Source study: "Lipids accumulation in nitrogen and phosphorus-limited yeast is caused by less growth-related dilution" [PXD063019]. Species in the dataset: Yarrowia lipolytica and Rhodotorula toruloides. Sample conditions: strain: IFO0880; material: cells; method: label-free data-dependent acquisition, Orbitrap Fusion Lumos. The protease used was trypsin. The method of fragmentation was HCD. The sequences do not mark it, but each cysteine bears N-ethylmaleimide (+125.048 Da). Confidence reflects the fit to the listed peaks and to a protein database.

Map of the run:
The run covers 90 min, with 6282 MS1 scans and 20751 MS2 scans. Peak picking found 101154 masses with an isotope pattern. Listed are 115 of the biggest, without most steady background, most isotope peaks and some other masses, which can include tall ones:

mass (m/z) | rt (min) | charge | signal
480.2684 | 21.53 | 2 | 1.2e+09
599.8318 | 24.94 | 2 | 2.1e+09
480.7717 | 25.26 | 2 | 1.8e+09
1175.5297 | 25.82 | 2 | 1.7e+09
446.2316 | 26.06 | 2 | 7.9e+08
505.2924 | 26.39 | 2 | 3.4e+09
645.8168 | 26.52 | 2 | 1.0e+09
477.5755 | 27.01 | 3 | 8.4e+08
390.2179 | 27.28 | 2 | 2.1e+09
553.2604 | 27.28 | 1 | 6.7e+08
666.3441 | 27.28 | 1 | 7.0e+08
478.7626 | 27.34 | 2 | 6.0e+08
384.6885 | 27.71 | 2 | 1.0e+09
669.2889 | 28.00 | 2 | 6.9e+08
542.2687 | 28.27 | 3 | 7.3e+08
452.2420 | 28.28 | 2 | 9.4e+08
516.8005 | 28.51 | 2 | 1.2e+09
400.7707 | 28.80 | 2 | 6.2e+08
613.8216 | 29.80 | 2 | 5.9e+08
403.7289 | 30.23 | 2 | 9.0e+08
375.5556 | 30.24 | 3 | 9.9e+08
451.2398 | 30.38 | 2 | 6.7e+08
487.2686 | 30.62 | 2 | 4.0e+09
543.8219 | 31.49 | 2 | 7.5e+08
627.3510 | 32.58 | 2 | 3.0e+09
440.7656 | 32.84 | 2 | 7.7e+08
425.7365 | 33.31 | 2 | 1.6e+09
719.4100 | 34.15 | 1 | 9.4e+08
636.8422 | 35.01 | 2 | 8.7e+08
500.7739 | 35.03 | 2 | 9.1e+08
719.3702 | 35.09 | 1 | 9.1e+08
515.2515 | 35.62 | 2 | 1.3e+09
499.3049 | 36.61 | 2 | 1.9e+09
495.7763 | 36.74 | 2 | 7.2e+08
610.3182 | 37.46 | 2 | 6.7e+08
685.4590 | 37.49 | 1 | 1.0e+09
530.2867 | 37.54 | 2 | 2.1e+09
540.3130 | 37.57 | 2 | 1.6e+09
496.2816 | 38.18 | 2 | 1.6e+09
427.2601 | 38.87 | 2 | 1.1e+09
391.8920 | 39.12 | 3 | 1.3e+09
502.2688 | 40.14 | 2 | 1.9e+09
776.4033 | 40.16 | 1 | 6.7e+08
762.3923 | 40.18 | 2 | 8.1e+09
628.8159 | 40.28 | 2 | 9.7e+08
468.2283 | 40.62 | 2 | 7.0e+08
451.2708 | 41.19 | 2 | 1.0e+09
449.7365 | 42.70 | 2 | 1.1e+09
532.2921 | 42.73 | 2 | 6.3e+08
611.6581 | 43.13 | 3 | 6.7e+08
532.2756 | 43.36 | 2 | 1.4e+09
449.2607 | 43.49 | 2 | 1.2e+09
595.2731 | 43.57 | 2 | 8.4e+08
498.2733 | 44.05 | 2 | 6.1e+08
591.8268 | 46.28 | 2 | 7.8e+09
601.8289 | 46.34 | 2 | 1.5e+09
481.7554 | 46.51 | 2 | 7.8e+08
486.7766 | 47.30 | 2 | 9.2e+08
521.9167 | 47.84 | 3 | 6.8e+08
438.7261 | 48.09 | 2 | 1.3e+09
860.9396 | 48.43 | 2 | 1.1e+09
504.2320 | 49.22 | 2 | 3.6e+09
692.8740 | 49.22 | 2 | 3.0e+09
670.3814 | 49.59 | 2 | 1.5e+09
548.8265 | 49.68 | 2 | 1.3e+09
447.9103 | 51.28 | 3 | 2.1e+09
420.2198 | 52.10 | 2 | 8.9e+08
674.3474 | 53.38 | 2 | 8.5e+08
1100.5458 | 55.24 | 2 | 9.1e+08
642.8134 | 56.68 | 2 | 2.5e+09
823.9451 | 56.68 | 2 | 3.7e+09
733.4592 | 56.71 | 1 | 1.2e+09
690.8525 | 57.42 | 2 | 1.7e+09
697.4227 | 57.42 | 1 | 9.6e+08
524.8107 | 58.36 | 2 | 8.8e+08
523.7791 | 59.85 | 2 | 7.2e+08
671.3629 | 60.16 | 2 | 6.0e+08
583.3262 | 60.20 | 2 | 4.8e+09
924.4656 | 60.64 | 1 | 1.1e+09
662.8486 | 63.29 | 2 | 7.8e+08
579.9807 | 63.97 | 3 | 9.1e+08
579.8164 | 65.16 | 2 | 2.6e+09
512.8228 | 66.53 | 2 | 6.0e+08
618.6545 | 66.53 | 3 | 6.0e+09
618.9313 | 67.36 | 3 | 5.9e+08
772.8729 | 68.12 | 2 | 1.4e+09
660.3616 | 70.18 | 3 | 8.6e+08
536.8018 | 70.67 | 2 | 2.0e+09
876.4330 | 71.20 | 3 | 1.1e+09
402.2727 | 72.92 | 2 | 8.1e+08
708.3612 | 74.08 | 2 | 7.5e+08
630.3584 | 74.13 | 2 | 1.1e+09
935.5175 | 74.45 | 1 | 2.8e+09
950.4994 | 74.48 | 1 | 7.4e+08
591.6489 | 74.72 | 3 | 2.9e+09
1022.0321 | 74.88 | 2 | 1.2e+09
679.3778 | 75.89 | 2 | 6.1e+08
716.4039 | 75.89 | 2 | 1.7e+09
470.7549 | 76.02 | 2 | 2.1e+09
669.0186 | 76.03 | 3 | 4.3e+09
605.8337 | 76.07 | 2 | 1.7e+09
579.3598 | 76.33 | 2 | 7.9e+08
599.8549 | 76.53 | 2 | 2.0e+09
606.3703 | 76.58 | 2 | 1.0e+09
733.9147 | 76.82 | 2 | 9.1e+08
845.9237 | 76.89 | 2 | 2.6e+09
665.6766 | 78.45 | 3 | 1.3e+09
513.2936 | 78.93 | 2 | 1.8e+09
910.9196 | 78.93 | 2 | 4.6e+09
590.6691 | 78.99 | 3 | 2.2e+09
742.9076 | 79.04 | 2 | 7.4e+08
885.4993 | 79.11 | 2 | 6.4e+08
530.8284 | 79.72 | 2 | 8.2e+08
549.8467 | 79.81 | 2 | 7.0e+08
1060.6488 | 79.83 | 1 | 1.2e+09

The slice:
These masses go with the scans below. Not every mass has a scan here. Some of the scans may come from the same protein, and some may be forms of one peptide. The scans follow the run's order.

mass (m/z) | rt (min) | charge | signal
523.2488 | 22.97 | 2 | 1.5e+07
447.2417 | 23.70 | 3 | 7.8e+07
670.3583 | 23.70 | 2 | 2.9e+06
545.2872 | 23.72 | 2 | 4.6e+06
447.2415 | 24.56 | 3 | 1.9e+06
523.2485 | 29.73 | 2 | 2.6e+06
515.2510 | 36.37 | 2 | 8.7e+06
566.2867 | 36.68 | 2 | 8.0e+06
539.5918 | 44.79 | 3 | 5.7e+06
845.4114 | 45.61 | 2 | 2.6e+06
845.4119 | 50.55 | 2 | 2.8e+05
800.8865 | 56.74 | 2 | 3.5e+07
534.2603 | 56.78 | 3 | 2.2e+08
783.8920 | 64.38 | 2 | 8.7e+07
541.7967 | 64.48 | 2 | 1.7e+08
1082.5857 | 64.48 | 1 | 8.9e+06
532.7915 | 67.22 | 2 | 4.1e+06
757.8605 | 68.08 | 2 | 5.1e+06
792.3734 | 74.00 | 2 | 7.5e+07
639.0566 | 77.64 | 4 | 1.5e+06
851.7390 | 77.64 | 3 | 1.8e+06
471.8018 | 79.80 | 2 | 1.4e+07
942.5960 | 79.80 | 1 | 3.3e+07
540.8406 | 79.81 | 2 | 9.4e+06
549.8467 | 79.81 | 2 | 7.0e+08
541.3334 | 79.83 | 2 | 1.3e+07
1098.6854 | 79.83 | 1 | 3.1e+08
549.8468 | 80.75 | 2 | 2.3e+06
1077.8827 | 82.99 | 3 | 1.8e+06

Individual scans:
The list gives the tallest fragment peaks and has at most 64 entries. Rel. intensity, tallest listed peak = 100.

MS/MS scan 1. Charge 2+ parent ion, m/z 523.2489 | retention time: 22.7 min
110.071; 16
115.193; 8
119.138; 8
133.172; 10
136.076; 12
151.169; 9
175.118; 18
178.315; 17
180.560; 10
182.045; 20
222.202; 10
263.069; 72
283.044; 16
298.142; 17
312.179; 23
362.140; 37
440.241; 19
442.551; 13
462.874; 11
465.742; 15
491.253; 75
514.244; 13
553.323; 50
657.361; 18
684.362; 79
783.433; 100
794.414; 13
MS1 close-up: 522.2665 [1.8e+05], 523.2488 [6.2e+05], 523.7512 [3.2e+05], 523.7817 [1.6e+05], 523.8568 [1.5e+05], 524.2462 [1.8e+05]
Ions assigned: y1 +R 175.118; y2 +H 312.179; y3 +Q 440.241; y4 +L 553.323; y5 +M 684.362; y6 +V 783.433; y7^2 +M[Oxidation] 465.742; b2 +DM[Oxidation] 263.069; b3 +V 362.140; b3-CH4SO 298.142; prec-CH4SO^2 491.253; prec-H2O^2 514.244; imm(H) 110.071
Assignment: DM[Oxidation]VMLQHR
How sure: secure
Competing matches: none close

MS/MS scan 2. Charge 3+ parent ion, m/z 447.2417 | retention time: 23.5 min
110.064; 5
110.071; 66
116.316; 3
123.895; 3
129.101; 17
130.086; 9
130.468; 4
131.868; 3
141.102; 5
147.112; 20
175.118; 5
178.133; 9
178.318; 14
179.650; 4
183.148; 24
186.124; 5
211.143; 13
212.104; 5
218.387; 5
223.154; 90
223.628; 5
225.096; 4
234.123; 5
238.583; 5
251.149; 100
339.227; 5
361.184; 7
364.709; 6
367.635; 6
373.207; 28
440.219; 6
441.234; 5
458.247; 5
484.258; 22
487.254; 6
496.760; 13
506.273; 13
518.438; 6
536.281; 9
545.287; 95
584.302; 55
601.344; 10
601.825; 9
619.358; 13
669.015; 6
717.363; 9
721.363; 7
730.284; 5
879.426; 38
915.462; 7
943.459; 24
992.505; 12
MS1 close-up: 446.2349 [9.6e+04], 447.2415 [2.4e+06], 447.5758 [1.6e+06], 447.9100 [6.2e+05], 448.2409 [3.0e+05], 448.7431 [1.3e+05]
Ions assigned: y1 +K 147.112; y3 +PE 373.207; y4 +N 487.254; y5 +P 584.302; y6 +H 721.363; y6^2 361.184; y8 +AS 879.426; y8^2 440.219; y9 +L 992.505; y9^2 496.760; y10^2 +P 545.287; y11^2 +L 601.825; b2 +HL 251.149; b6 619.358; b9^2 +HPN 484.258; y1-H2O 129.101; y1-NH3 130.086; y10-H2O^2 536.281; b6-H2O 601.344; a2 223.154; prec-H2O^3 441.234; int LP-CO 183.148; int LP 211.143; int PN 212.104; int SH 225.096; int PLASH 506.273; imm(H) 110.071
Assignment: HLPLASHPNPEK
How sure: secure
Competing matches: none close

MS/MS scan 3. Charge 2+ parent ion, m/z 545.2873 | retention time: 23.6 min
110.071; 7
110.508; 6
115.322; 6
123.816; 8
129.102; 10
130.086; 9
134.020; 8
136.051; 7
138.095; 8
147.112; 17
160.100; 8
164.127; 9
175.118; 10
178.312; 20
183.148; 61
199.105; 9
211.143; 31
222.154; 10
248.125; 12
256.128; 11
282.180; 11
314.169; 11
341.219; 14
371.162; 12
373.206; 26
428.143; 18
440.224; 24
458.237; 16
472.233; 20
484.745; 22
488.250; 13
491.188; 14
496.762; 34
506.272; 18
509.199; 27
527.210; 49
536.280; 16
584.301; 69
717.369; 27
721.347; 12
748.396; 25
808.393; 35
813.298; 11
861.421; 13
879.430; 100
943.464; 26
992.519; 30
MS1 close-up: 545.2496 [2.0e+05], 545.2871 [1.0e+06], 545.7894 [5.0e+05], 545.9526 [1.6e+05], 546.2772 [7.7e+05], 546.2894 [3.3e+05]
Against scan 2, this peptide measures about 250.14 Da lighter. The two peak together, so the shorter may have broken off the longer in the ion source. Shared peaks include that scan's y1, y3, y5, y8, y8^2, y9 and y9^2.
Ions assigned: y1 +K 147.112; y3 +PE 373.206; y5 +PN 584.301; y7 +SH 808.393; y8 +A 879.430; y8^2 440.224; y9 +L 992.519; y9^2 496.762; b2 +PL 211.143; b3 +A 282.180; b5 +SH 506.272; b7 +PN 717.369; b9 +PE 943.464; b9^2 472.233; y1-H2O 129.102; y1-NH3 130.086; y8-H2O 861.421; y9-NH3^2 488.250; a2 183.148; prec-H2O^2 536.280; imm(H) 110.071
Assignment: PLASHPNPEK
How sure: secure
Competing matches: none close

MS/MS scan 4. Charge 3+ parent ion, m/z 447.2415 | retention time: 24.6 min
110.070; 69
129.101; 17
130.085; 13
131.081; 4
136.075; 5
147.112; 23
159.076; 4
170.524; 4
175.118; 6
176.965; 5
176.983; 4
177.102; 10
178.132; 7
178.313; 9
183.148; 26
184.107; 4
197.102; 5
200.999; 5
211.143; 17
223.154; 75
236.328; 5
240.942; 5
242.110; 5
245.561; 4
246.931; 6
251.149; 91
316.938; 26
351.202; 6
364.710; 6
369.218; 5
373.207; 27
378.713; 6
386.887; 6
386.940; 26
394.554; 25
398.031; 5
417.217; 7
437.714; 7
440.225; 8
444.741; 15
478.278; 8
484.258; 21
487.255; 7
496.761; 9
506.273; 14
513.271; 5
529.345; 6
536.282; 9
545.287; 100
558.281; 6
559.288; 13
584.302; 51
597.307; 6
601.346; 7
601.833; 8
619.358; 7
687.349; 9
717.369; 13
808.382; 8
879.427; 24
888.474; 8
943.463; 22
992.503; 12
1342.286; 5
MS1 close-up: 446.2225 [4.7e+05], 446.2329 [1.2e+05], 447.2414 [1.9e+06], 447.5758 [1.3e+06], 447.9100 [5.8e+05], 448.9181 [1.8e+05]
Same precursor as scan 2. The peaks in common include that scan's y4, y5, y8, y8^2, y9, y9^2, y10^2 and y11^2.
Ions assigned: y1 +K 147.112; y3 +PE 373.207; y4 +N 487.255; y5 +P 584.302; y7 +SH 808.382; y8 +A 879.427; y8^2 440.225; y9 +L 992.503; y9^2 496.761; y10^2 +P 545.287; y11^2 +L 601.833; b2 +HL 251.149; b6 619.358; b7^2 +H 378.713; b9^2 +PN 484.258; b11^2 +PE 597.307; y1-H2O 129.101; y1-NH3 130.085; y10-H2O^2 536.282; b6-H2O 601.346; a2 223.154; int AS-CO 131.081; int AS 159.076; int LP-CO 183.148; int LP 211.143; int PLASH 506.273; imm(H) 110.070
Assignment: HLPLASHPNPEK
How sure: secure
Competing matches: none close

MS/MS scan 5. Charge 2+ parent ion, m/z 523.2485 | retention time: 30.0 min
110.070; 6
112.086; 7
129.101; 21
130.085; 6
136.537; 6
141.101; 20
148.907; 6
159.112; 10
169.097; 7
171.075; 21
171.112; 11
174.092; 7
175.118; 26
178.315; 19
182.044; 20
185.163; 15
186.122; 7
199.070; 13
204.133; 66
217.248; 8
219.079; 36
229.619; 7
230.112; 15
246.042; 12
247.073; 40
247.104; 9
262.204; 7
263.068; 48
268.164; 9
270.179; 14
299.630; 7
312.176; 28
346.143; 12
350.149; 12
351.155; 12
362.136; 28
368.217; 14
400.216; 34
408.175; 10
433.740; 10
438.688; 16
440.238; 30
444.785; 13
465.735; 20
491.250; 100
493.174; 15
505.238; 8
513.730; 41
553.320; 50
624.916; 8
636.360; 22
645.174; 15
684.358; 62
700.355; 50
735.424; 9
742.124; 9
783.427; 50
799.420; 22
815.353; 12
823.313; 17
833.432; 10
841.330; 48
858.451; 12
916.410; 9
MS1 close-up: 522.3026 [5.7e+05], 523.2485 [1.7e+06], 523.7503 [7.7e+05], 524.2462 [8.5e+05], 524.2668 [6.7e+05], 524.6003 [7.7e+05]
The same precursor as scan 1, but 7 min later. Recurring here: that scan's b3, y1, y2, y3, y4, y5, y6 and y7^2.
Ions assigned: y1 +R 175.118; y2 +H 312.176; y3 +Q 440.238; y4 +L 553.320; y5 +M 684.358; y6 +V 783.427; y7^2 +M[Oxidation] 465.735; b2 +DM[Oxidation] 263.068; b3 +V 362.136; b4 +M 493.174; b2-CH4SO 199.070; prec-CH4SO^2 491.250; imm(H) 110.070; imm(R-NH3) 112.086
Assignment: DM[Oxidation]VMLQHR
How sure: favoured
Competing matches: DMVM[Oxidation]LQHR, outside chance
The peaks do not settle the modification site.

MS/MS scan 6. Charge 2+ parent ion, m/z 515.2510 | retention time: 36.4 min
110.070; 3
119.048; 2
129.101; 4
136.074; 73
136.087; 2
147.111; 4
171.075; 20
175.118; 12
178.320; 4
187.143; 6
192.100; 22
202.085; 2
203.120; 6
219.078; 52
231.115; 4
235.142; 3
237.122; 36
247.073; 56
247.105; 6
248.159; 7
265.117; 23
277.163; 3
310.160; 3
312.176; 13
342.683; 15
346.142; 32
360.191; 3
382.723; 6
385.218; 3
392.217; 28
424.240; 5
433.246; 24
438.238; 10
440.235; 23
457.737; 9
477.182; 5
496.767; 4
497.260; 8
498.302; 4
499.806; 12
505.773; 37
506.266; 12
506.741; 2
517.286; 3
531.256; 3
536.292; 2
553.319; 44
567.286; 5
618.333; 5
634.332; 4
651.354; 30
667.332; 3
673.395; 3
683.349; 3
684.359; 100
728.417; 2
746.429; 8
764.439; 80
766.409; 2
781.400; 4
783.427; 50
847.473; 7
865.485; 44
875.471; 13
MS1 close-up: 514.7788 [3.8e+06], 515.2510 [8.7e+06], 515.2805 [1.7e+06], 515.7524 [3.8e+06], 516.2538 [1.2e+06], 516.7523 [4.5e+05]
Relative to scan 1, this peptide measures about 16.00 Da lighter. Recurring here: that scan's y1, y2, y3, y4, y5 and y6. Shifted by that mass, divided by the ion's charge: that scan's b2 to 247.073, b3 to 346.142, y7^2 to 457.737.
Ions assigned: y1 +R 175.118; y2 +H 312.176; y3 +Q 440.235; y4 +L 553.319; y4^2 277.163; y5 +M 684.359; y5^2 342.683; y6 +V 783.427; y6^2 392.217; y7^2 +M 457.737; b2 +DM 247.073; b3 +V 346.142; b4 +M 477.182; y4-NH3 536.292; y5-NH3 667.332; a2 219.078; prec-NH3^2 506.741; int MV-CO 203.120; int MV 231.115; imm(H) 110.070
Assignment: DMVMLQHR
How sure: secure
Competing matches: none close

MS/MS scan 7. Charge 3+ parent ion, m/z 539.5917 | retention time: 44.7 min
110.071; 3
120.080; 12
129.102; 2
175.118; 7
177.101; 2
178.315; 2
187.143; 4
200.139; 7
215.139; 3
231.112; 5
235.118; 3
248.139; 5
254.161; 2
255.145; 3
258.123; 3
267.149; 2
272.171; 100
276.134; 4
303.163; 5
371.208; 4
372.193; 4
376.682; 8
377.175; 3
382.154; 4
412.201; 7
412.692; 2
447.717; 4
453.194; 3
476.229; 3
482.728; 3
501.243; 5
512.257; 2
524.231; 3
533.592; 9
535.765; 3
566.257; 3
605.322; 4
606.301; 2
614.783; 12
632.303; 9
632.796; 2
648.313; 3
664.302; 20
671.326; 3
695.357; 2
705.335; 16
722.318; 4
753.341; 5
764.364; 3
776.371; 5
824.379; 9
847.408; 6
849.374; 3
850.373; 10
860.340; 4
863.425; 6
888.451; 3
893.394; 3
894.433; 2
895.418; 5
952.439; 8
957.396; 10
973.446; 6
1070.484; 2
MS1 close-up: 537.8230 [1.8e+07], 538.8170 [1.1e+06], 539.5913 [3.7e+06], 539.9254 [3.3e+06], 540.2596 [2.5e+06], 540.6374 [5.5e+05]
Ions assigned: y1 +R 175.118; y2 +P 272.171; y4 +ND 501.243; y5 +F 648.313; y6 +G 705.335; y7 +A 776.371; y8 +A 847.408; y10^2 +HM[Oxidation] 566.257; y11^2 +P 614.783; y12^2 +L 671.326; b2 +QF 276.134; y2-H2O 254.161; y2-NH3 255.145; b2-H2O 258.123; b3-H2O 371.208; b3-NH3 372.193; b5-H2O 605.322; b5-NH3 606.301; b5-H2O^2 303.163; b6-NH3 753.341; b6-H2O^2 376.682; b6-NH3^2 377.175; b7-NH3 824.379; b7-H2O^2 412.201; b7-NH3^2 412.692; b8-H2O 894.433; b8-NH3 895.418; b8-H2O^2 447.717; b9-NH3 952.439; b9-H2O^2 476.229; b12-H2O^2 664.302; a2 248.139; prec-H2O^3 533.592; int PH 235.118; int PHM[Oxidation] 382.154; int PHM[Oxidation]A 453.194; int PHM[Oxidation]AA 524.231; imm(H) 110.071; imm(F) 120.080
Assignment: QFLPHM[Oxidation]AAGFNDPR
How sure: secure
Competing matches: none close

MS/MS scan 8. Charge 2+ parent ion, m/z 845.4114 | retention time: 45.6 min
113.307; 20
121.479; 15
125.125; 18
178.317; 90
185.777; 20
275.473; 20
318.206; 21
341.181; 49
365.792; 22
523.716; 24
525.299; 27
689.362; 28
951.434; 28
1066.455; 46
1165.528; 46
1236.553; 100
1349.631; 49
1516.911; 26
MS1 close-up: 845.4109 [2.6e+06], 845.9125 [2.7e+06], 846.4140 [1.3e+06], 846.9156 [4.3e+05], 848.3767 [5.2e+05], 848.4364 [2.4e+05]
Ions assigned: y9 951.434; y10 +D 1066.455; y11 +V 1165.528; y12 +A 1236.553; y13 +I 1349.631; b4 341.181; b6 +IA 525.299
Assignment: PATAIAVDSSDEASLDK
How sure: probable
Competing matches: none close

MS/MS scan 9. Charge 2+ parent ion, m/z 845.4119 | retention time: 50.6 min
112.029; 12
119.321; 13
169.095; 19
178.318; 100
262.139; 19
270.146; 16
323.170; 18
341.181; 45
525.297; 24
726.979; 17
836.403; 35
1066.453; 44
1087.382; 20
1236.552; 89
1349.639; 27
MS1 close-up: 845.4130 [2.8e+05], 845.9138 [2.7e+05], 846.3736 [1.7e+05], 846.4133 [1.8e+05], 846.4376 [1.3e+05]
The same precursor as scan 8, but 5 min later. Recurring here: that scan's b4, b6, y10, y12 and y13.
Ions assigned: y2 +DK 262.139; y10 1066.453; y12 +AV 1236.552; y13 +I 1349.639; b2 +PA 169.095; b3 +T 270.146; b4 +A 341.181; b6 +IA 525.297; b4-H2O 323.170; prec-H2O^2 836.403
Assignment: PATAIAVDSSDEASLDK
How sure: probable
Competing matches: none close

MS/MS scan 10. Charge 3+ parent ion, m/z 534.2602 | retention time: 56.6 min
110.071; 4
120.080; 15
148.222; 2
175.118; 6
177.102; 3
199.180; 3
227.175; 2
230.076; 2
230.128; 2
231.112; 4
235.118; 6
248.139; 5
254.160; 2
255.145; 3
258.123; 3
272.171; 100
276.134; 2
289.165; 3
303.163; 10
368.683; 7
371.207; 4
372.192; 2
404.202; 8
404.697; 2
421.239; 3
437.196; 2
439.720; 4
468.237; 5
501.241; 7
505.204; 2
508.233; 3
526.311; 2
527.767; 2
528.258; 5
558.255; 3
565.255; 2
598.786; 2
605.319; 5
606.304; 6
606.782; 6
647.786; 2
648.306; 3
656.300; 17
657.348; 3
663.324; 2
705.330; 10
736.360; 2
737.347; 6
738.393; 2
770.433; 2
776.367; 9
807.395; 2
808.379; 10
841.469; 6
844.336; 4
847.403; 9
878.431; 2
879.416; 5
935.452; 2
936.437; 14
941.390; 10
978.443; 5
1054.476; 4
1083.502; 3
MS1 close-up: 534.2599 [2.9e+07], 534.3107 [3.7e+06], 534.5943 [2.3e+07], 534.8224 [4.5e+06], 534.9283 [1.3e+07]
Compared with scan 7, the neutral mass is about 15.99 Da lighter. The peaks in common include that scan's b2, y1, y2, y4, y5, y6, y7 and y8. Moved by the same mass, divided by the ion's charge: scan 7's y10^2 to 558.255, y11^2 to 606.782, y12^2 to 663.324.
Ions assigned: y1 +R 175.118; y2 +P 272.171; y4 +ND 501.241; y5 +F 648.306; y6 +G 705.330; y7 +A 776.367; y8 +A 847.403; y9 +M 978.443; y10^2 +H 558.255; y11^2 +P 606.782; y12^2 +L 663.324; b2 +QF 276.134; y2-H2O 254.160; y2-NH3 255.145; b2-H2O 258.123; b3-H2O 371.207; b3-NH3 372.192; b5-H2O 605.319; b5-NH3 606.304; b5-H2O^2 303.163; b6-H2O 736.360; b6-NH3 737.347; b6-H2O^2 368.683; b7-H2O 807.395; b7-NH3 808.379; b7-H2O^2 404.202; b7-NH3^2 404.697; b8-H2O 878.431; b8-NH3 879.416; b8-H2O^2 439.720; b9-H2O 935.452; b9-NH3 936.437; b10-NH3 1083.502; b11-H2O^2 598.786; b12-H2O^2 656.300; a2 248.139; prec-H2O^3 528.258; int ND 230.076; int PH 235.118; int PHMA 437.196; int PHMAA 508.233; int PHMAAG 565.255; imm(H) 110.071; imm(F) 120.080
Assignment: QFLPHMAAGFNDPR
How sure: secure
Competing matches: none close

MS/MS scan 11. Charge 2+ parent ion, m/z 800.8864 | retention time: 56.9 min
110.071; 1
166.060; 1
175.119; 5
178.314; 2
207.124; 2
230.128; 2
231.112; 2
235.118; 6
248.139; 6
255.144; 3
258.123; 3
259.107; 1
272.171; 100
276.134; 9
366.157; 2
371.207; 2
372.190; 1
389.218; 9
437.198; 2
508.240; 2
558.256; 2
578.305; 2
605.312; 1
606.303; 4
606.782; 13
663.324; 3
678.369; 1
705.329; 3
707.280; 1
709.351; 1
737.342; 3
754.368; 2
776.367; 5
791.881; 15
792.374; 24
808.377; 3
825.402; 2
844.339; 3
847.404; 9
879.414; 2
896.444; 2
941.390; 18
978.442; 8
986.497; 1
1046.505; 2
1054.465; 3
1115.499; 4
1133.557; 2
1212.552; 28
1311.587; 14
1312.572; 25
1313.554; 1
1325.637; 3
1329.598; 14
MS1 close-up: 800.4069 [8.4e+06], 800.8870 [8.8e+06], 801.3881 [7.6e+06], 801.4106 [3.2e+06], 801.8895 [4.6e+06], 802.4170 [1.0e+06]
The same neutral mass as scan 10, at another charge and at about the same time. Recurring here: that scan's y2, y6, y7, y8, y9, y10^2, y11^2 and y12^2.
Ions assigned: y1 +R 175.119; y2 +P 272.171; y6 705.329; y7 +A 776.367; y8 +A 847.404; y9 +M 978.442; y10 +H 1115.499; y10^2 558.256; y11 +P 1212.552; y11^2 606.782; y12 +L 1325.637; y12^2 663.324; b2 +QF 276.134; b3 +L 389.218; b6 +PHM 754.368; b7 +A 825.402; b8 +A 896.444; b12 1329.598; y2-NH3 255.144; b2-H2O 258.123; b2-NH3 259.107; b3-H2O 371.207; b3-NH3 372.190; b5-H2O 605.312; b5-NH3 606.303; b6-NH3 737.342; b7-NH3 808.377; b8-NH3 879.414; b12-H2O 1311.587; b12-NH3 1312.572; a2 248.139; prec-H2O^2 791.881; prec-NH3^2 792.374; int PH-CO 207.124; int PH 235.118; int PHM 366.157; int PHMA 437.198; imm(H) 110.071
Assignment: QFLPHMAAGFNDPR
How sure: secure
Competing matches: none close

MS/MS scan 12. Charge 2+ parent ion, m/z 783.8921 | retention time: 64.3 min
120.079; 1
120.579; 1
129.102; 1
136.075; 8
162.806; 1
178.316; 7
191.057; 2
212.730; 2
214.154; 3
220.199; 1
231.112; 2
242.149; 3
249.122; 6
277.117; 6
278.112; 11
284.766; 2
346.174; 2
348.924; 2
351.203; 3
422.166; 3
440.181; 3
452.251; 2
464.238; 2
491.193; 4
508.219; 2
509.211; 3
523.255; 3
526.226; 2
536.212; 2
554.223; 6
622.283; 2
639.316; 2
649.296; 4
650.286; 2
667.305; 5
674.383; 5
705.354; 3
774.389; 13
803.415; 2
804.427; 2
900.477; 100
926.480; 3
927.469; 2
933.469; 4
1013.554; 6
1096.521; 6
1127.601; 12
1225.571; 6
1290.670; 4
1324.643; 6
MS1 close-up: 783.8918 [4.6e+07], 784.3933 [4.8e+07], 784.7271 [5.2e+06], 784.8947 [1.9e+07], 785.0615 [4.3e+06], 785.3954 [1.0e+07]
Ions assigned: y6 674.383; y7 +E 803.415; y8 +P 900.477; y9 +I 1013.554; y10 +N 1127.601; y11 +Y 1290.670; b2 +EF 277.117; b3 +Y 440.181; b4 +N 554.223; b5 +I 667.305; b3-H2O 422.166; b4-H2O 536.212; b5-H2O 649.296; b5-NH3 650.286; a2 249.122; a4 526.226; a5 639.316; int YN 278.112; imm(F) 120.079; imm(Y) 136.075
Assignment: EFYNIPEAETVVR
How sure: secure
Competing matches: none close
Likely interfering peptide: QLVEYEVELQGMK, 2+, precursor 783.40. Ions: b2 242.149; y6 705.354; y7 804.427; y8 933.469; y10 1225.571; y11 1324.643

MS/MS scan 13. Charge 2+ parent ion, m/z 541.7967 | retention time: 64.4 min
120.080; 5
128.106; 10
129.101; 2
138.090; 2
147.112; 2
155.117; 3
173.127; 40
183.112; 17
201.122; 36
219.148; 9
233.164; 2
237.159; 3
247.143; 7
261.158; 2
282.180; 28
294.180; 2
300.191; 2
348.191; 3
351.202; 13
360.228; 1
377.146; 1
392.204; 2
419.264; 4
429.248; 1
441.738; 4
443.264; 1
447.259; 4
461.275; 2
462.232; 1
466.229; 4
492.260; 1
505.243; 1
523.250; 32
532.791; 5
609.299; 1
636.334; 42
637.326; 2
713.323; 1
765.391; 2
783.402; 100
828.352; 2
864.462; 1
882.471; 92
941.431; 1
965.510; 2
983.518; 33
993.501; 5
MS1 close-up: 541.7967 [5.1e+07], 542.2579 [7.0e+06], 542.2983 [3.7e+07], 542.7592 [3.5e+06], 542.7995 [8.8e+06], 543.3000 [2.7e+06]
Ions assigned: y1 +K 147.112; y2 +F 294.180; y3 +G 351.202; y4 +D 466.229; y5 +G 523.250; y6 +I 636.334; y7 +F 783.402; y7^2 392.204; y8 +V 882.471; y8^2 441.738; y9 +T 983.518; y9^2 492.260; b2 +VT 201.122; b3 +V 300.191; b4 +F 447.259; y1-H2O 129.101; y5-H2O 505.243; y7-H2O 765.391; y8-H2O 864.462; y9-H2O 965.510; b2-H2O 183.112; b3-H2O 282.180; b4-H2O 429.248; a2 173.127; a4 419.264; prec-H2O^2 532.791; int VF-CO 219.148; int FI-CO 233.164; int VF 247.143; int FI 261.158; int TVF 348.191; int VFI 360.228; int GDGF 377.146; int TVFI 461.275; imm(F) 120.080
Assignment: VTVFIGDGFK
How sure: secure
Competing matches: none close

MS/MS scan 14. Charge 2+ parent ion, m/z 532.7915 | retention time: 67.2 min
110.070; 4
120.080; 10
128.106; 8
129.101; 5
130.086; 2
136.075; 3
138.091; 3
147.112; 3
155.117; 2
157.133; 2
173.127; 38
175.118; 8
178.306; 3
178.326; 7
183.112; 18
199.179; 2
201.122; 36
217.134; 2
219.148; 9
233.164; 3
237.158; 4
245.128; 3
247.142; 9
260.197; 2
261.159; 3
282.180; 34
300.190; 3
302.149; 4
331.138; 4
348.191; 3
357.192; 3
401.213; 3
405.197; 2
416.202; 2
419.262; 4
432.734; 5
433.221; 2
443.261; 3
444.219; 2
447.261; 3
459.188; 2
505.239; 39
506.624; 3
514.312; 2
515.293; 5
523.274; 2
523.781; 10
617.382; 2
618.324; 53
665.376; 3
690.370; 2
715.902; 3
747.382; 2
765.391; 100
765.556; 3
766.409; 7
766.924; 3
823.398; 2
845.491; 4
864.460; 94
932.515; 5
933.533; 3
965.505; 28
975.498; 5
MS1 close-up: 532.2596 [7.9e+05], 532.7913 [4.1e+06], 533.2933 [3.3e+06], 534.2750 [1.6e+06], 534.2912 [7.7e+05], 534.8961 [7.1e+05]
Compared with scan 13, this peptide measures about 18.01 Da lighter. The peaks in common include that scan's b2, b3, b4 and y1. Moved by the same mass, divided by the ion's charge: that scan's y5 to 505.239, y6 to 618.324, y7 to 765.391, y8 to 864.460, y8^2 to 432.734.
Ions assigned: y1 +K 147.112; y5 505.239; y6 +I 618.324; y7 +F 765.391; y8 +V 864.460; y8^2 432.734; y9 +T 965.505; b2 +VT 201.122; b3 +V 300.190; b4 +F 447.261; y1-H2O 129.101; y1-NH3 130.086; y7-H2O 747.382; b2-H2O 183.112; b3-H2O 282.180; a2 173.127; a4 419.262; prec-H2O^2 523.781; int VF-CO 219.148; int FI-CO 233.164; int VF 247.142; int FI 261.159; int TVF 348.191; imm(F) 120.080
Assignment: VTVFIGD[Dehydrated]GFK
How sure: probable
Competing matches: none close

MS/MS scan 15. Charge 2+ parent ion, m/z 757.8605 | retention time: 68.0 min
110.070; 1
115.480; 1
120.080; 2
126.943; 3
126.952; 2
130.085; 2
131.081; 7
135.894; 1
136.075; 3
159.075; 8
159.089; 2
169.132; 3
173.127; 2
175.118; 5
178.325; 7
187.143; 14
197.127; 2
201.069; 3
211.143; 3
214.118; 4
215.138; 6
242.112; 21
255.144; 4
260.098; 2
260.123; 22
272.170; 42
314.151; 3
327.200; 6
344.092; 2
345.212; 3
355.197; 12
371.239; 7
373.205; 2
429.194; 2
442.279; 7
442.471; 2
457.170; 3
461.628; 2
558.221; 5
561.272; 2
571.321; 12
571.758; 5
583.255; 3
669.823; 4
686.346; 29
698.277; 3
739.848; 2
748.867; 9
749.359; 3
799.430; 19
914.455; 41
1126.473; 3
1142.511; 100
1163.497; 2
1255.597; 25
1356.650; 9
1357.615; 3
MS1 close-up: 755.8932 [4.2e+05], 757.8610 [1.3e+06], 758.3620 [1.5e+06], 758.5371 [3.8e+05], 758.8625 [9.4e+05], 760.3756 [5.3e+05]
Ions assigned: y1 +R 175.118; y2 +P 272.170; y3 +V 371.239; y4 +A 442.279; y5 +E 571.321; y6 +D 686.346; y7 +I 799.430; y8 +D 914.455; y9 +C 1142.511; y9^2 571.758; y10 +L 1255.597; y11 +T 1356.650; b2 +SA 159.075; b3 +T 260.123; b4 +L 373.205; y2-NH3 255.144; y11-H2O^2 669.823; b3-H2O 242.112; b4-H2O 355.197; b5-H2O 583.255; b6-H2O 698.277; b10-H2O 1126.473; a2 131.081; a4 345.212; int VP-CO 169.132; int TL-CO 187.143; int VP 197.127; int TL 215.138; int CD 344.092; int IDEA 429.194; int LCD 457.170; int TLCD 558.221
Assignment: SATLCDIDEAVPR
How sure: secure
Competing matches: none close

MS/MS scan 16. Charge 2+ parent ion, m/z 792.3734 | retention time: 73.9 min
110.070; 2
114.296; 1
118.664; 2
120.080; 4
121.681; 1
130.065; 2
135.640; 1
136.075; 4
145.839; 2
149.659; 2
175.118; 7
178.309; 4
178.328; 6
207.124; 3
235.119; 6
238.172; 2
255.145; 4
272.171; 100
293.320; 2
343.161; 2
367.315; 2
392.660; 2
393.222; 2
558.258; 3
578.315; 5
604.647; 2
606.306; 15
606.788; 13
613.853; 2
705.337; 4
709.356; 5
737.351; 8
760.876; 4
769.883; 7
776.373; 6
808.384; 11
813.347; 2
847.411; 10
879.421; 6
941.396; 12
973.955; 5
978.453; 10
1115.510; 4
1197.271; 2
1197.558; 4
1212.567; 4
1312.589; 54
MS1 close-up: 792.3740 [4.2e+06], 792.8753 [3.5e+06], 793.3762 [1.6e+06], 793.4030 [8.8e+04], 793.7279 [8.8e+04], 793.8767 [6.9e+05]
Against scan 11, this peptide measures about 17.03 Da lighter. Shared peaks include scan 11's y6, y7, y8, y9, y10, y10^2, y11 and y11^2. Moved by the same mass: scan 11's b6 to 737.351, b7 to 808.384, b8 to 879.421, b12 to 1312.589.
Ions assigned: y1 +R 175.118; y2 +P 272.171; y6 705.337; y7 +A 776.373; y8 +A 847.411; y9 +M 978.453; y10 +H 1115.510; y10^2 558.258; y11 +P 1212.567; y11^2 606.788; b5 606.306; b6 +M 737.351; b7 +A 808.384; b8 +A 879.421; b11 +GFN 1197.558; b12 +D 1312.589; y2-NH3 255.145; a5 578.315; a6 709.356; int PH-CO 207.124; int PH 235.119; imm(H) 110.070; imm(F) 120.080
Assignment: [Gln->pyro-Glu]-QFLPHMAAGFNDPR
How sure: secure
Competing matches: none close

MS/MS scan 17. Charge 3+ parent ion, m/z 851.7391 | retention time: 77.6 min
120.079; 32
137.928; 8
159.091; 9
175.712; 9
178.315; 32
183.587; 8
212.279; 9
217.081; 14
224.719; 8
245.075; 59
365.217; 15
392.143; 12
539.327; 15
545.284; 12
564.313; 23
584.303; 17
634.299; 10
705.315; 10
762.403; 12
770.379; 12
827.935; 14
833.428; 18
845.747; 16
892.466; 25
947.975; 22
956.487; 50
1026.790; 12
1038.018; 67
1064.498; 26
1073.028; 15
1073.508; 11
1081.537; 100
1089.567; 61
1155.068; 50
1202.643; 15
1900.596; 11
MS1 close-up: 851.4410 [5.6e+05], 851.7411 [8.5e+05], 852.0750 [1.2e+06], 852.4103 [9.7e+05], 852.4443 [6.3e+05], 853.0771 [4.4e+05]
Ions assigned: y5 584.303; y10 1089.567; y10^2 545.284; y11 +L 1202.643; y15^2 827.935; y16^2 +E 892.466; y17^2 +Q 956.487; y18^2 +Y 1038.018; y19^2 +S 1081.537; y20^2 +F 1155.068; y20^3 770.379; b2 +DE 245.075; b3 +F 392.143; y17-NH3^2 947.975; y19-NH3^2 1073.028; a2 217.081; imm(F) 120.079
Assignment: DEFSYQEMIAHLPLASHPNPEK
How sure: probable
Competing matches: none close

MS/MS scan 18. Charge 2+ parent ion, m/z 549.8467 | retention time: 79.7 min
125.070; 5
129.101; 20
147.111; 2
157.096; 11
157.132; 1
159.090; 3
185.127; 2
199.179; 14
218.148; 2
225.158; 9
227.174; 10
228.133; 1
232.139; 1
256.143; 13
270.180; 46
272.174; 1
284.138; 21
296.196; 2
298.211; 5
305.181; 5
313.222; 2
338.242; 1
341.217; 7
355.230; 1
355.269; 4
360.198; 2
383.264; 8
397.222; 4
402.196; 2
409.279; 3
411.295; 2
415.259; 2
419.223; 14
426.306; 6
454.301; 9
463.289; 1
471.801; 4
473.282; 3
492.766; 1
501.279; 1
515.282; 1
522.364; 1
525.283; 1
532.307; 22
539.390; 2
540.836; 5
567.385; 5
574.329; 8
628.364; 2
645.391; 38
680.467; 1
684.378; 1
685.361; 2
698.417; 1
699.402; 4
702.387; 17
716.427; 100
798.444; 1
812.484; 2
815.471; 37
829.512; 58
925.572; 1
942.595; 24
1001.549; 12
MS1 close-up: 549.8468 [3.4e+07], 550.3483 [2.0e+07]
Ions assigned: y1 +K 147.111; y2 +A 218.148; y3 +S 305.181; y4 +N 419.223; y5 +L 532.307; y6 +L 645.391; y7 +A 716.427; y8 +L 829.512; y8^2 415.259; y9 +L 942.595; y9^2 471.801; b2 +GV 157.096; b3 +L 270.180; b4 +L 383.264; b5 +A 454.301; b6 +L 567.385; b7 +L 680.467; y4-NH3 402.196; y5-NH3 515.282; y6-NH3 628.364; y7-H2O 698.417; y7-NH3 699.402; y8-NH3 812.484; y9-NH3 925.572; y9-NH3^2 463.289; a2 129.101; a4 355.269; a5 426.306; a6 539.390; prec-H2O^2 540.836; int LA-CO 157.132; int LA 185.127; int LL-CO 199.179; int LL 227.174; int LN 228.133; int LLA 298.211; int LLN 341.217; int LLAL 411.295
Assignment: GVLLALLNSAK
How sure: secure
Competing matches: none close

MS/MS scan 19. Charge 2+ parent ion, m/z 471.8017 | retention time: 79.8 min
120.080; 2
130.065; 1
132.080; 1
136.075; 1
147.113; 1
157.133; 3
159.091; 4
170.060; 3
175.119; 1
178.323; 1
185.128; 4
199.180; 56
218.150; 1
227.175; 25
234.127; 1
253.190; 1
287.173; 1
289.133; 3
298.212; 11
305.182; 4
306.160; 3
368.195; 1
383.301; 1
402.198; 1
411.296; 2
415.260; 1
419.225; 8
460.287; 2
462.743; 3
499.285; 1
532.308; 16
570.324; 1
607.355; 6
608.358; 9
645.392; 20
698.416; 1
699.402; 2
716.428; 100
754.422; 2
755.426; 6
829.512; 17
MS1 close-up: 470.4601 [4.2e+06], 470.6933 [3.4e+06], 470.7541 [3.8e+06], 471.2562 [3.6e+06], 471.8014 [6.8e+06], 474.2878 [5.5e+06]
Against scan 18, this peptide measures about 156.09 Da lighter. The two peak together, so the shorter may have broken off the longer in the ion source. Shared peaks include scan 18's y2, y3, y4, y5, y6, y7, y8 and y8^2. Moved by the same mass: scan 18's b4 to 227.175 (b2 here), b5 to 298.212 (b3 here), b6 to 411.296 (b4 here).
Ions assigned: y1 +K 147.113; y2 +A 218.150; y3 +S 305.182; y4 +N 419.225; y5 +L 532.308; y6 +L 645.392; y7 +A 716.428; y8 +L 829.512; y8^2 415.260; b2 +LL 227.175; b3 +A 298.212; b4 +L 411.296; y3-H2O 287.173; y4-NH3 402.198; y7-H2O 698.416; y7-NH3 699.402; a2 199.180; a4 383.301; int LA-CO 157.133; int LA 185.128
Assignment: LLALLNSAK
How sure: secure
Competing matches: none close

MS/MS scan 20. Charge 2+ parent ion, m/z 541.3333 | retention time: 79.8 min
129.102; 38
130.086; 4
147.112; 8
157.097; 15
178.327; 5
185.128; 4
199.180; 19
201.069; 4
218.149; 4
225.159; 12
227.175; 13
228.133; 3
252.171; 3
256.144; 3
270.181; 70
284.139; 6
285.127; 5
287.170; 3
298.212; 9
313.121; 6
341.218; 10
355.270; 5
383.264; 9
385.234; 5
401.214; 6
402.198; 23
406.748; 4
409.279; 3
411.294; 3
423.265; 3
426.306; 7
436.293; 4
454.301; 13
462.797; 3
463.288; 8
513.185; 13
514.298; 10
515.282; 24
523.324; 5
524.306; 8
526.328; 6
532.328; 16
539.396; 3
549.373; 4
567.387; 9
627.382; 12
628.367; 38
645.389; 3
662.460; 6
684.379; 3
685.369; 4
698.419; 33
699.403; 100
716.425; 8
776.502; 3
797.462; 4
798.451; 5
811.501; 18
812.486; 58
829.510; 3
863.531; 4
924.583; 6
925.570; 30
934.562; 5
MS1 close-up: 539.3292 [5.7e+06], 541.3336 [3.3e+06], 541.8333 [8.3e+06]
Compared with scan 18, the neutral mass is about 17.03 Da lighter. Shared peaks include scan 18's b2, b3, b4, b5, b6, y1 and y2. Shifted by that mass: scan 18's y4 to 402.198, y5 to 515.282, y6 to 628.367, y7 to 699.403, y8 to 812.486.
Ions assigned: y1 +K 147.112; y2 +A 218.149; y4 +N[Ammonia-loss]S 402.198; y5 +L 515.282; y6 +L 628.367; y7 +A 699.403; y8 +L 812.486; y8^2 406.748; y9 +L 925.570; y9^2 463.288; b2 +GV 157.097; b3 +L 270.181; b4 +L 383.264; b5 +A 454.301; b6 +L 567.387; y1-NH3 130.086; y3-H2O 287.170; b3-H2O 252.171; b5-H2O 436.293; b6-H2O 549.373; b7-H2O 662.460; a2 129.102; a4 355.270; a5 426.306; prec-H2O^2 532.328; int LA 185.128; int LL-CO 199.180; int LL 227.175; int LLA 298.212; int LLAL 411.294
Assignment: GVLLALLN[Ammonia-loss]SAK
How sure: favoured
Competing matches: none close

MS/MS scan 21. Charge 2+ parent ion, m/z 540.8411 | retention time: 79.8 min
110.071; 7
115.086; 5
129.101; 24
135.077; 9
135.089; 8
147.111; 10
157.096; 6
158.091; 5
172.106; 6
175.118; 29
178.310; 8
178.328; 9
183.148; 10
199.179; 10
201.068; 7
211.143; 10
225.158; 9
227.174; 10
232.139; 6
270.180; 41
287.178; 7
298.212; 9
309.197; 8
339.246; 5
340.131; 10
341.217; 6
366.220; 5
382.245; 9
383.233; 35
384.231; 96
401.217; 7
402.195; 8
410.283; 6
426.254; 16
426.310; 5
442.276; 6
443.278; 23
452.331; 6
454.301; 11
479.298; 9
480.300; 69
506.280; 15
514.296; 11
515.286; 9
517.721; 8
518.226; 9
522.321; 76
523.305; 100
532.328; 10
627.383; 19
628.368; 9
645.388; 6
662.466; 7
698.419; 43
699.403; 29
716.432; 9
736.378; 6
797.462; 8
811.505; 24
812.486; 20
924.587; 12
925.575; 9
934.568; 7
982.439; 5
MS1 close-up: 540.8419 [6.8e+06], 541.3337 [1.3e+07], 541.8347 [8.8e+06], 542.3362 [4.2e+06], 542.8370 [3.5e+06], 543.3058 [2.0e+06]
Relative to scan 18, the neutral mass is about 18.01 Da lighter. Recurring here: scan 18's b2, b3, b5 and y1. Moved by the same mass: scan 18's y4 to 401.217, y5 to 514.296, y6 to 627.383, y7 to 698.419, y8 to 811.505.
Ions assigned: y1 +K 147.111; y4 +NS[Dehydrated]A 401.217; y5 +L 514.296; y6 +L 627.383; y7 +A 698.419; y8 +L 811.505; y9 +L 924.587; b2 +GV 157.096; b3 +L 270.180; b5 +LA 454.301; b10 934.568; b7-H2O 662.466; a2 129.101; prec-NH3^2 532.328; int LLA 298.212; int LLN 341.217
Assignment: GVLLALLNS[Dehydrated]AK
How sure: favoured
Competing matches: none close

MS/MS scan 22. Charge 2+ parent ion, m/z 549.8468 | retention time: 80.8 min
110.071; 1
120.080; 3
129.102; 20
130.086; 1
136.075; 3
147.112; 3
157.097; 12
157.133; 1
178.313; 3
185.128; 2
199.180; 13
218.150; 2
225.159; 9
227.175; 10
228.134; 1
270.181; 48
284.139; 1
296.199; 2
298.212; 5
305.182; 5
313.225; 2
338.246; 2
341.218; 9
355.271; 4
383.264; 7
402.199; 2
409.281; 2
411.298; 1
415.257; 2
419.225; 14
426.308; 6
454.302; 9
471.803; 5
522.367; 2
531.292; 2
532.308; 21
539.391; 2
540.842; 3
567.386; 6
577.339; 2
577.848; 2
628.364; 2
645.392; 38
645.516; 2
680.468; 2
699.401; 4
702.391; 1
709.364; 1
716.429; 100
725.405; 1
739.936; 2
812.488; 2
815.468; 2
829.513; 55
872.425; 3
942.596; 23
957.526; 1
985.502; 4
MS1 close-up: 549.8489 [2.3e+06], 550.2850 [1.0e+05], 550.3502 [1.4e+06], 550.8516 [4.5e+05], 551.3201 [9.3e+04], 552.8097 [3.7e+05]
The same precursor as scan 18. Recurring here: scan 18's y4, y5, y6, y7, y8, y8^2, y9 and y9^2.
Ions assigned: y1 +K 147.112; y2 +A 218.150; y3 +S 305.182; y4 +N 419.225; y5 +L 532.308; y6 +L 645.392; y7 +A 716.429; y8 +L 829.513; y8^2 415.257; y9 +L 942.596; y9^2 471.803; b2 +GV 157.097; b3 +L 270.181; b4 +L 383.264; b5 +A 454.302; b6 +L 567.386; b7 +L 680.468; y1-NH3 130.086; y4-NH3 402.199; y6-NH3 628.364; y7-NH3 699.401; y8-NH3 812.488; a2 129.102; a4 355.271; a5 426.308; a6 539.391; prec-H2O^2 540.842; int LA-CO 157.133; int LA 185.128; int LL-CO 199.180; int LL 227.175; int LN 228.134; int LLA 298.212; int LLN 341.218; int LLAL 411.298
Assignment: GVLLALLNSAK
How sure: secure
Competing matches: none close

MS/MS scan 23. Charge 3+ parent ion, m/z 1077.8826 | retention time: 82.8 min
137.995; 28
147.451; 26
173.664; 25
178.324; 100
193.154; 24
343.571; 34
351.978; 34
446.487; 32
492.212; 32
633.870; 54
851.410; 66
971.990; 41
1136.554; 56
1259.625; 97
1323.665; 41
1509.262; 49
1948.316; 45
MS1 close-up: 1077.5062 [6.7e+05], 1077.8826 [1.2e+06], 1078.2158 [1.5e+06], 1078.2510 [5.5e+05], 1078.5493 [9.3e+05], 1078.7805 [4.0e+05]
Ions assigned: y19^2 971.990; y22^2 +ESL 1136.554; y24^2 +FV 1259.625; y25^2 +Q 1323.665; y29^2 1509.262
Assignment: TLATAQQFVESLPRPATAIAVDSSDEASLDK
How sure: uncertain
Competing matches: none close

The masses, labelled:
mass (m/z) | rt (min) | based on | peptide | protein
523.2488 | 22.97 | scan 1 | DM[Oxidation]VMLQHR | Saccharopine dehydrogenase [NADP(+), L-glutamate-forming] (A0A2T0A4G7)
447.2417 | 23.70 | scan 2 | HLPLASHPNPEK | Saccharopine dehydrogenase [NADP(+), L-glutamate-forming] (A0A2T0A4G7)
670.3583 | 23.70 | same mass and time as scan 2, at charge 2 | HLPLASHPNPEK | Saccharopine dehydrogenase [NADP(+), L-glutamate-forming] (A0A2T0A4G7)
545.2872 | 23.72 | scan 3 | PLASHPNPEK | Saccharopine dehydrogenase [NADP(+), L-glutamate-forming] (A0A2T0A4G7)
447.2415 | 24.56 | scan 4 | HLPLASHPNPEK | Saccharopine dehydrogenase [NADP(+), L-glutamate-forming] (A0A2T0A4G7)
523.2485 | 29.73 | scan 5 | DM[Oxidation]VMLQHR (site uncertain) | Saccharopine dehydrogenase [NADP(+), L-glutamate-forming] (A0A2T0A4G7)
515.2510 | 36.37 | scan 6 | DMVMLQHR | Saccharopine dehydrogenase [NADP(+), L-glutamate-forming] (A0A2T0A4G7)
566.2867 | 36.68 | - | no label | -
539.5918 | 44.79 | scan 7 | QFLPHM[Oxidation]AAGFNDPR | Saccharopine dehydrogenase [NADP(+), L-glutamate-forming] (A0A2T0A4G7)
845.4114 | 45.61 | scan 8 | PATAIAVDSSDEASLDK | Saccharopine dehydrogenase [NADP(+), L-glutamate-forming] (A0A2T0A4G7)
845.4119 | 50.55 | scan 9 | PATAIAVDSSDEASLDK | Saccharopine dehydrogenase [NADP(+), L-glutamate-forming] (A0A2T0A4G7)
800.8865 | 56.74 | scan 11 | QFLPHMAAGFNDPR | Saccharopine dehydrogenase [NADP(+), L-glutamate-forming] (A0A2T0A4G7)
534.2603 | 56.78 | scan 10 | QFLPHMAAGFNDPR | Saccharopine dehydrogenase [NADP(+), L-glutamate-forming] (A0A2T0A4G7)
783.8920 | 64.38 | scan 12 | EFYNIPEAETVVR | Saccharopine dehydrogenase [NADP(+), L-glutamate-forming] (A0A2T0A4G7)
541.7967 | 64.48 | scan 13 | VTVFIGDGFK | Saccharopine dehydrogenase [NADP(+), L-glutamate-forming] (A0A2T0A4G7)
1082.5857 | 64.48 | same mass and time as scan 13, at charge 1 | VTVFIGDGFK | Saccharopine dehydrogenase [NADP(+), L-glutamate-forming] (A0A2T0A4G7)
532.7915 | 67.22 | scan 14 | VTVFIGD[Dehydrated]GFK | Saccharopine dehydrogenase [NADP(+), L-glutamate-forming] (A0A2T0A4G7)
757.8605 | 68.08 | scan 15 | SATLCDIDEAVPR | Saccharopine dehydrogenase [NADP(+), L-glutamate-forming] (A0A2T0A4G7)
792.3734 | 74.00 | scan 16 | [Gln->pyro-Glu]-QFLPHMAAGFNDPR | Saccharopine dehydrogenase [NADP(+), L-glutamate-forming] (A0A2T0A4G7)
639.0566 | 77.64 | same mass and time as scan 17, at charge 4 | DEFSYQEMIAHLPLASHPNPEK | Saccharopine dehydrogenase [NADP(+), L-glutamate-forming] (A0A2T0A4G7)
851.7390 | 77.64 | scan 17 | DEFSYQEMIAHLPLASHPNPEK | Saccharopine dehydrogenase [NADP(+), L-glutamate-forming] (A0A2T0A4G7)
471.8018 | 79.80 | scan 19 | LLALLNSAK | Saccharopine dehydrogenase [NADP(+), L-glutamate-forming] (A0A2T0A4G7)
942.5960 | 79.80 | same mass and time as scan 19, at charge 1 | LLALLNSAK | Saccharopine dehydrogenase [NADP(+), L-glutamate-forming] (A0A2T0A4G7)
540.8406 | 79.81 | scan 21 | GVLLALLNS[Dehydrated]AK (uncertain) | Saccharopine dehydrogenase [NADP(+), L-glutamate-forming] (A0A2T0A4G7), if the peptide is right
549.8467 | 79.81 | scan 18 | GVLLALLNSAK | Saccharopine dehydrogenase [NADP(+), L-glutamate-forming] (A0A2T0A4G7)
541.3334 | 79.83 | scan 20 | GVLLALLN[Ammonia-loss]SAK (uncertain) | Saccharopine dehydrogenase [NADP(+), L-glutamate-forming] (A0A2T0A4G7), if the peptide is right
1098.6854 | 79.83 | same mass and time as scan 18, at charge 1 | GVLLALLNSAK | Saccharopine dehydrogenase [NADP(+), L-glutamate-forming] (A0A2T0A4G7)
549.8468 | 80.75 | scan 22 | GVLLALLNSAK | Saccharopine dehydrogenase [NADP(+), L-glutamate-forming] (A0A2T0A4G7)
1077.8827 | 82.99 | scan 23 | TLATAQQFVESLPRPATAIAVDSSDEASLDK (uncertain) | Saccharopine dehydrogenase [NADP(+), L-glutamate-forming] (A0A2T0A4G7), if the peptide is right

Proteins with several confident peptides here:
- Scans 1, 2, 3, 4, 5, 6, 7, 8, 9, 10, 11, 12, 13, 14, 15, 16, 17, 18, 19 and 22: 11 peptides of Saccharopine dehydrogenase [NADP(+), L-glutamate-forming] (AAT19DRAFT_16833, A0A2T0A4G7). These scans cover residues 69-90, 113-125, 129-152, 346-362, 476-486, 529-541 and 657-664 of its 750 residues. Scans 20, 21 and 23 may belong here too.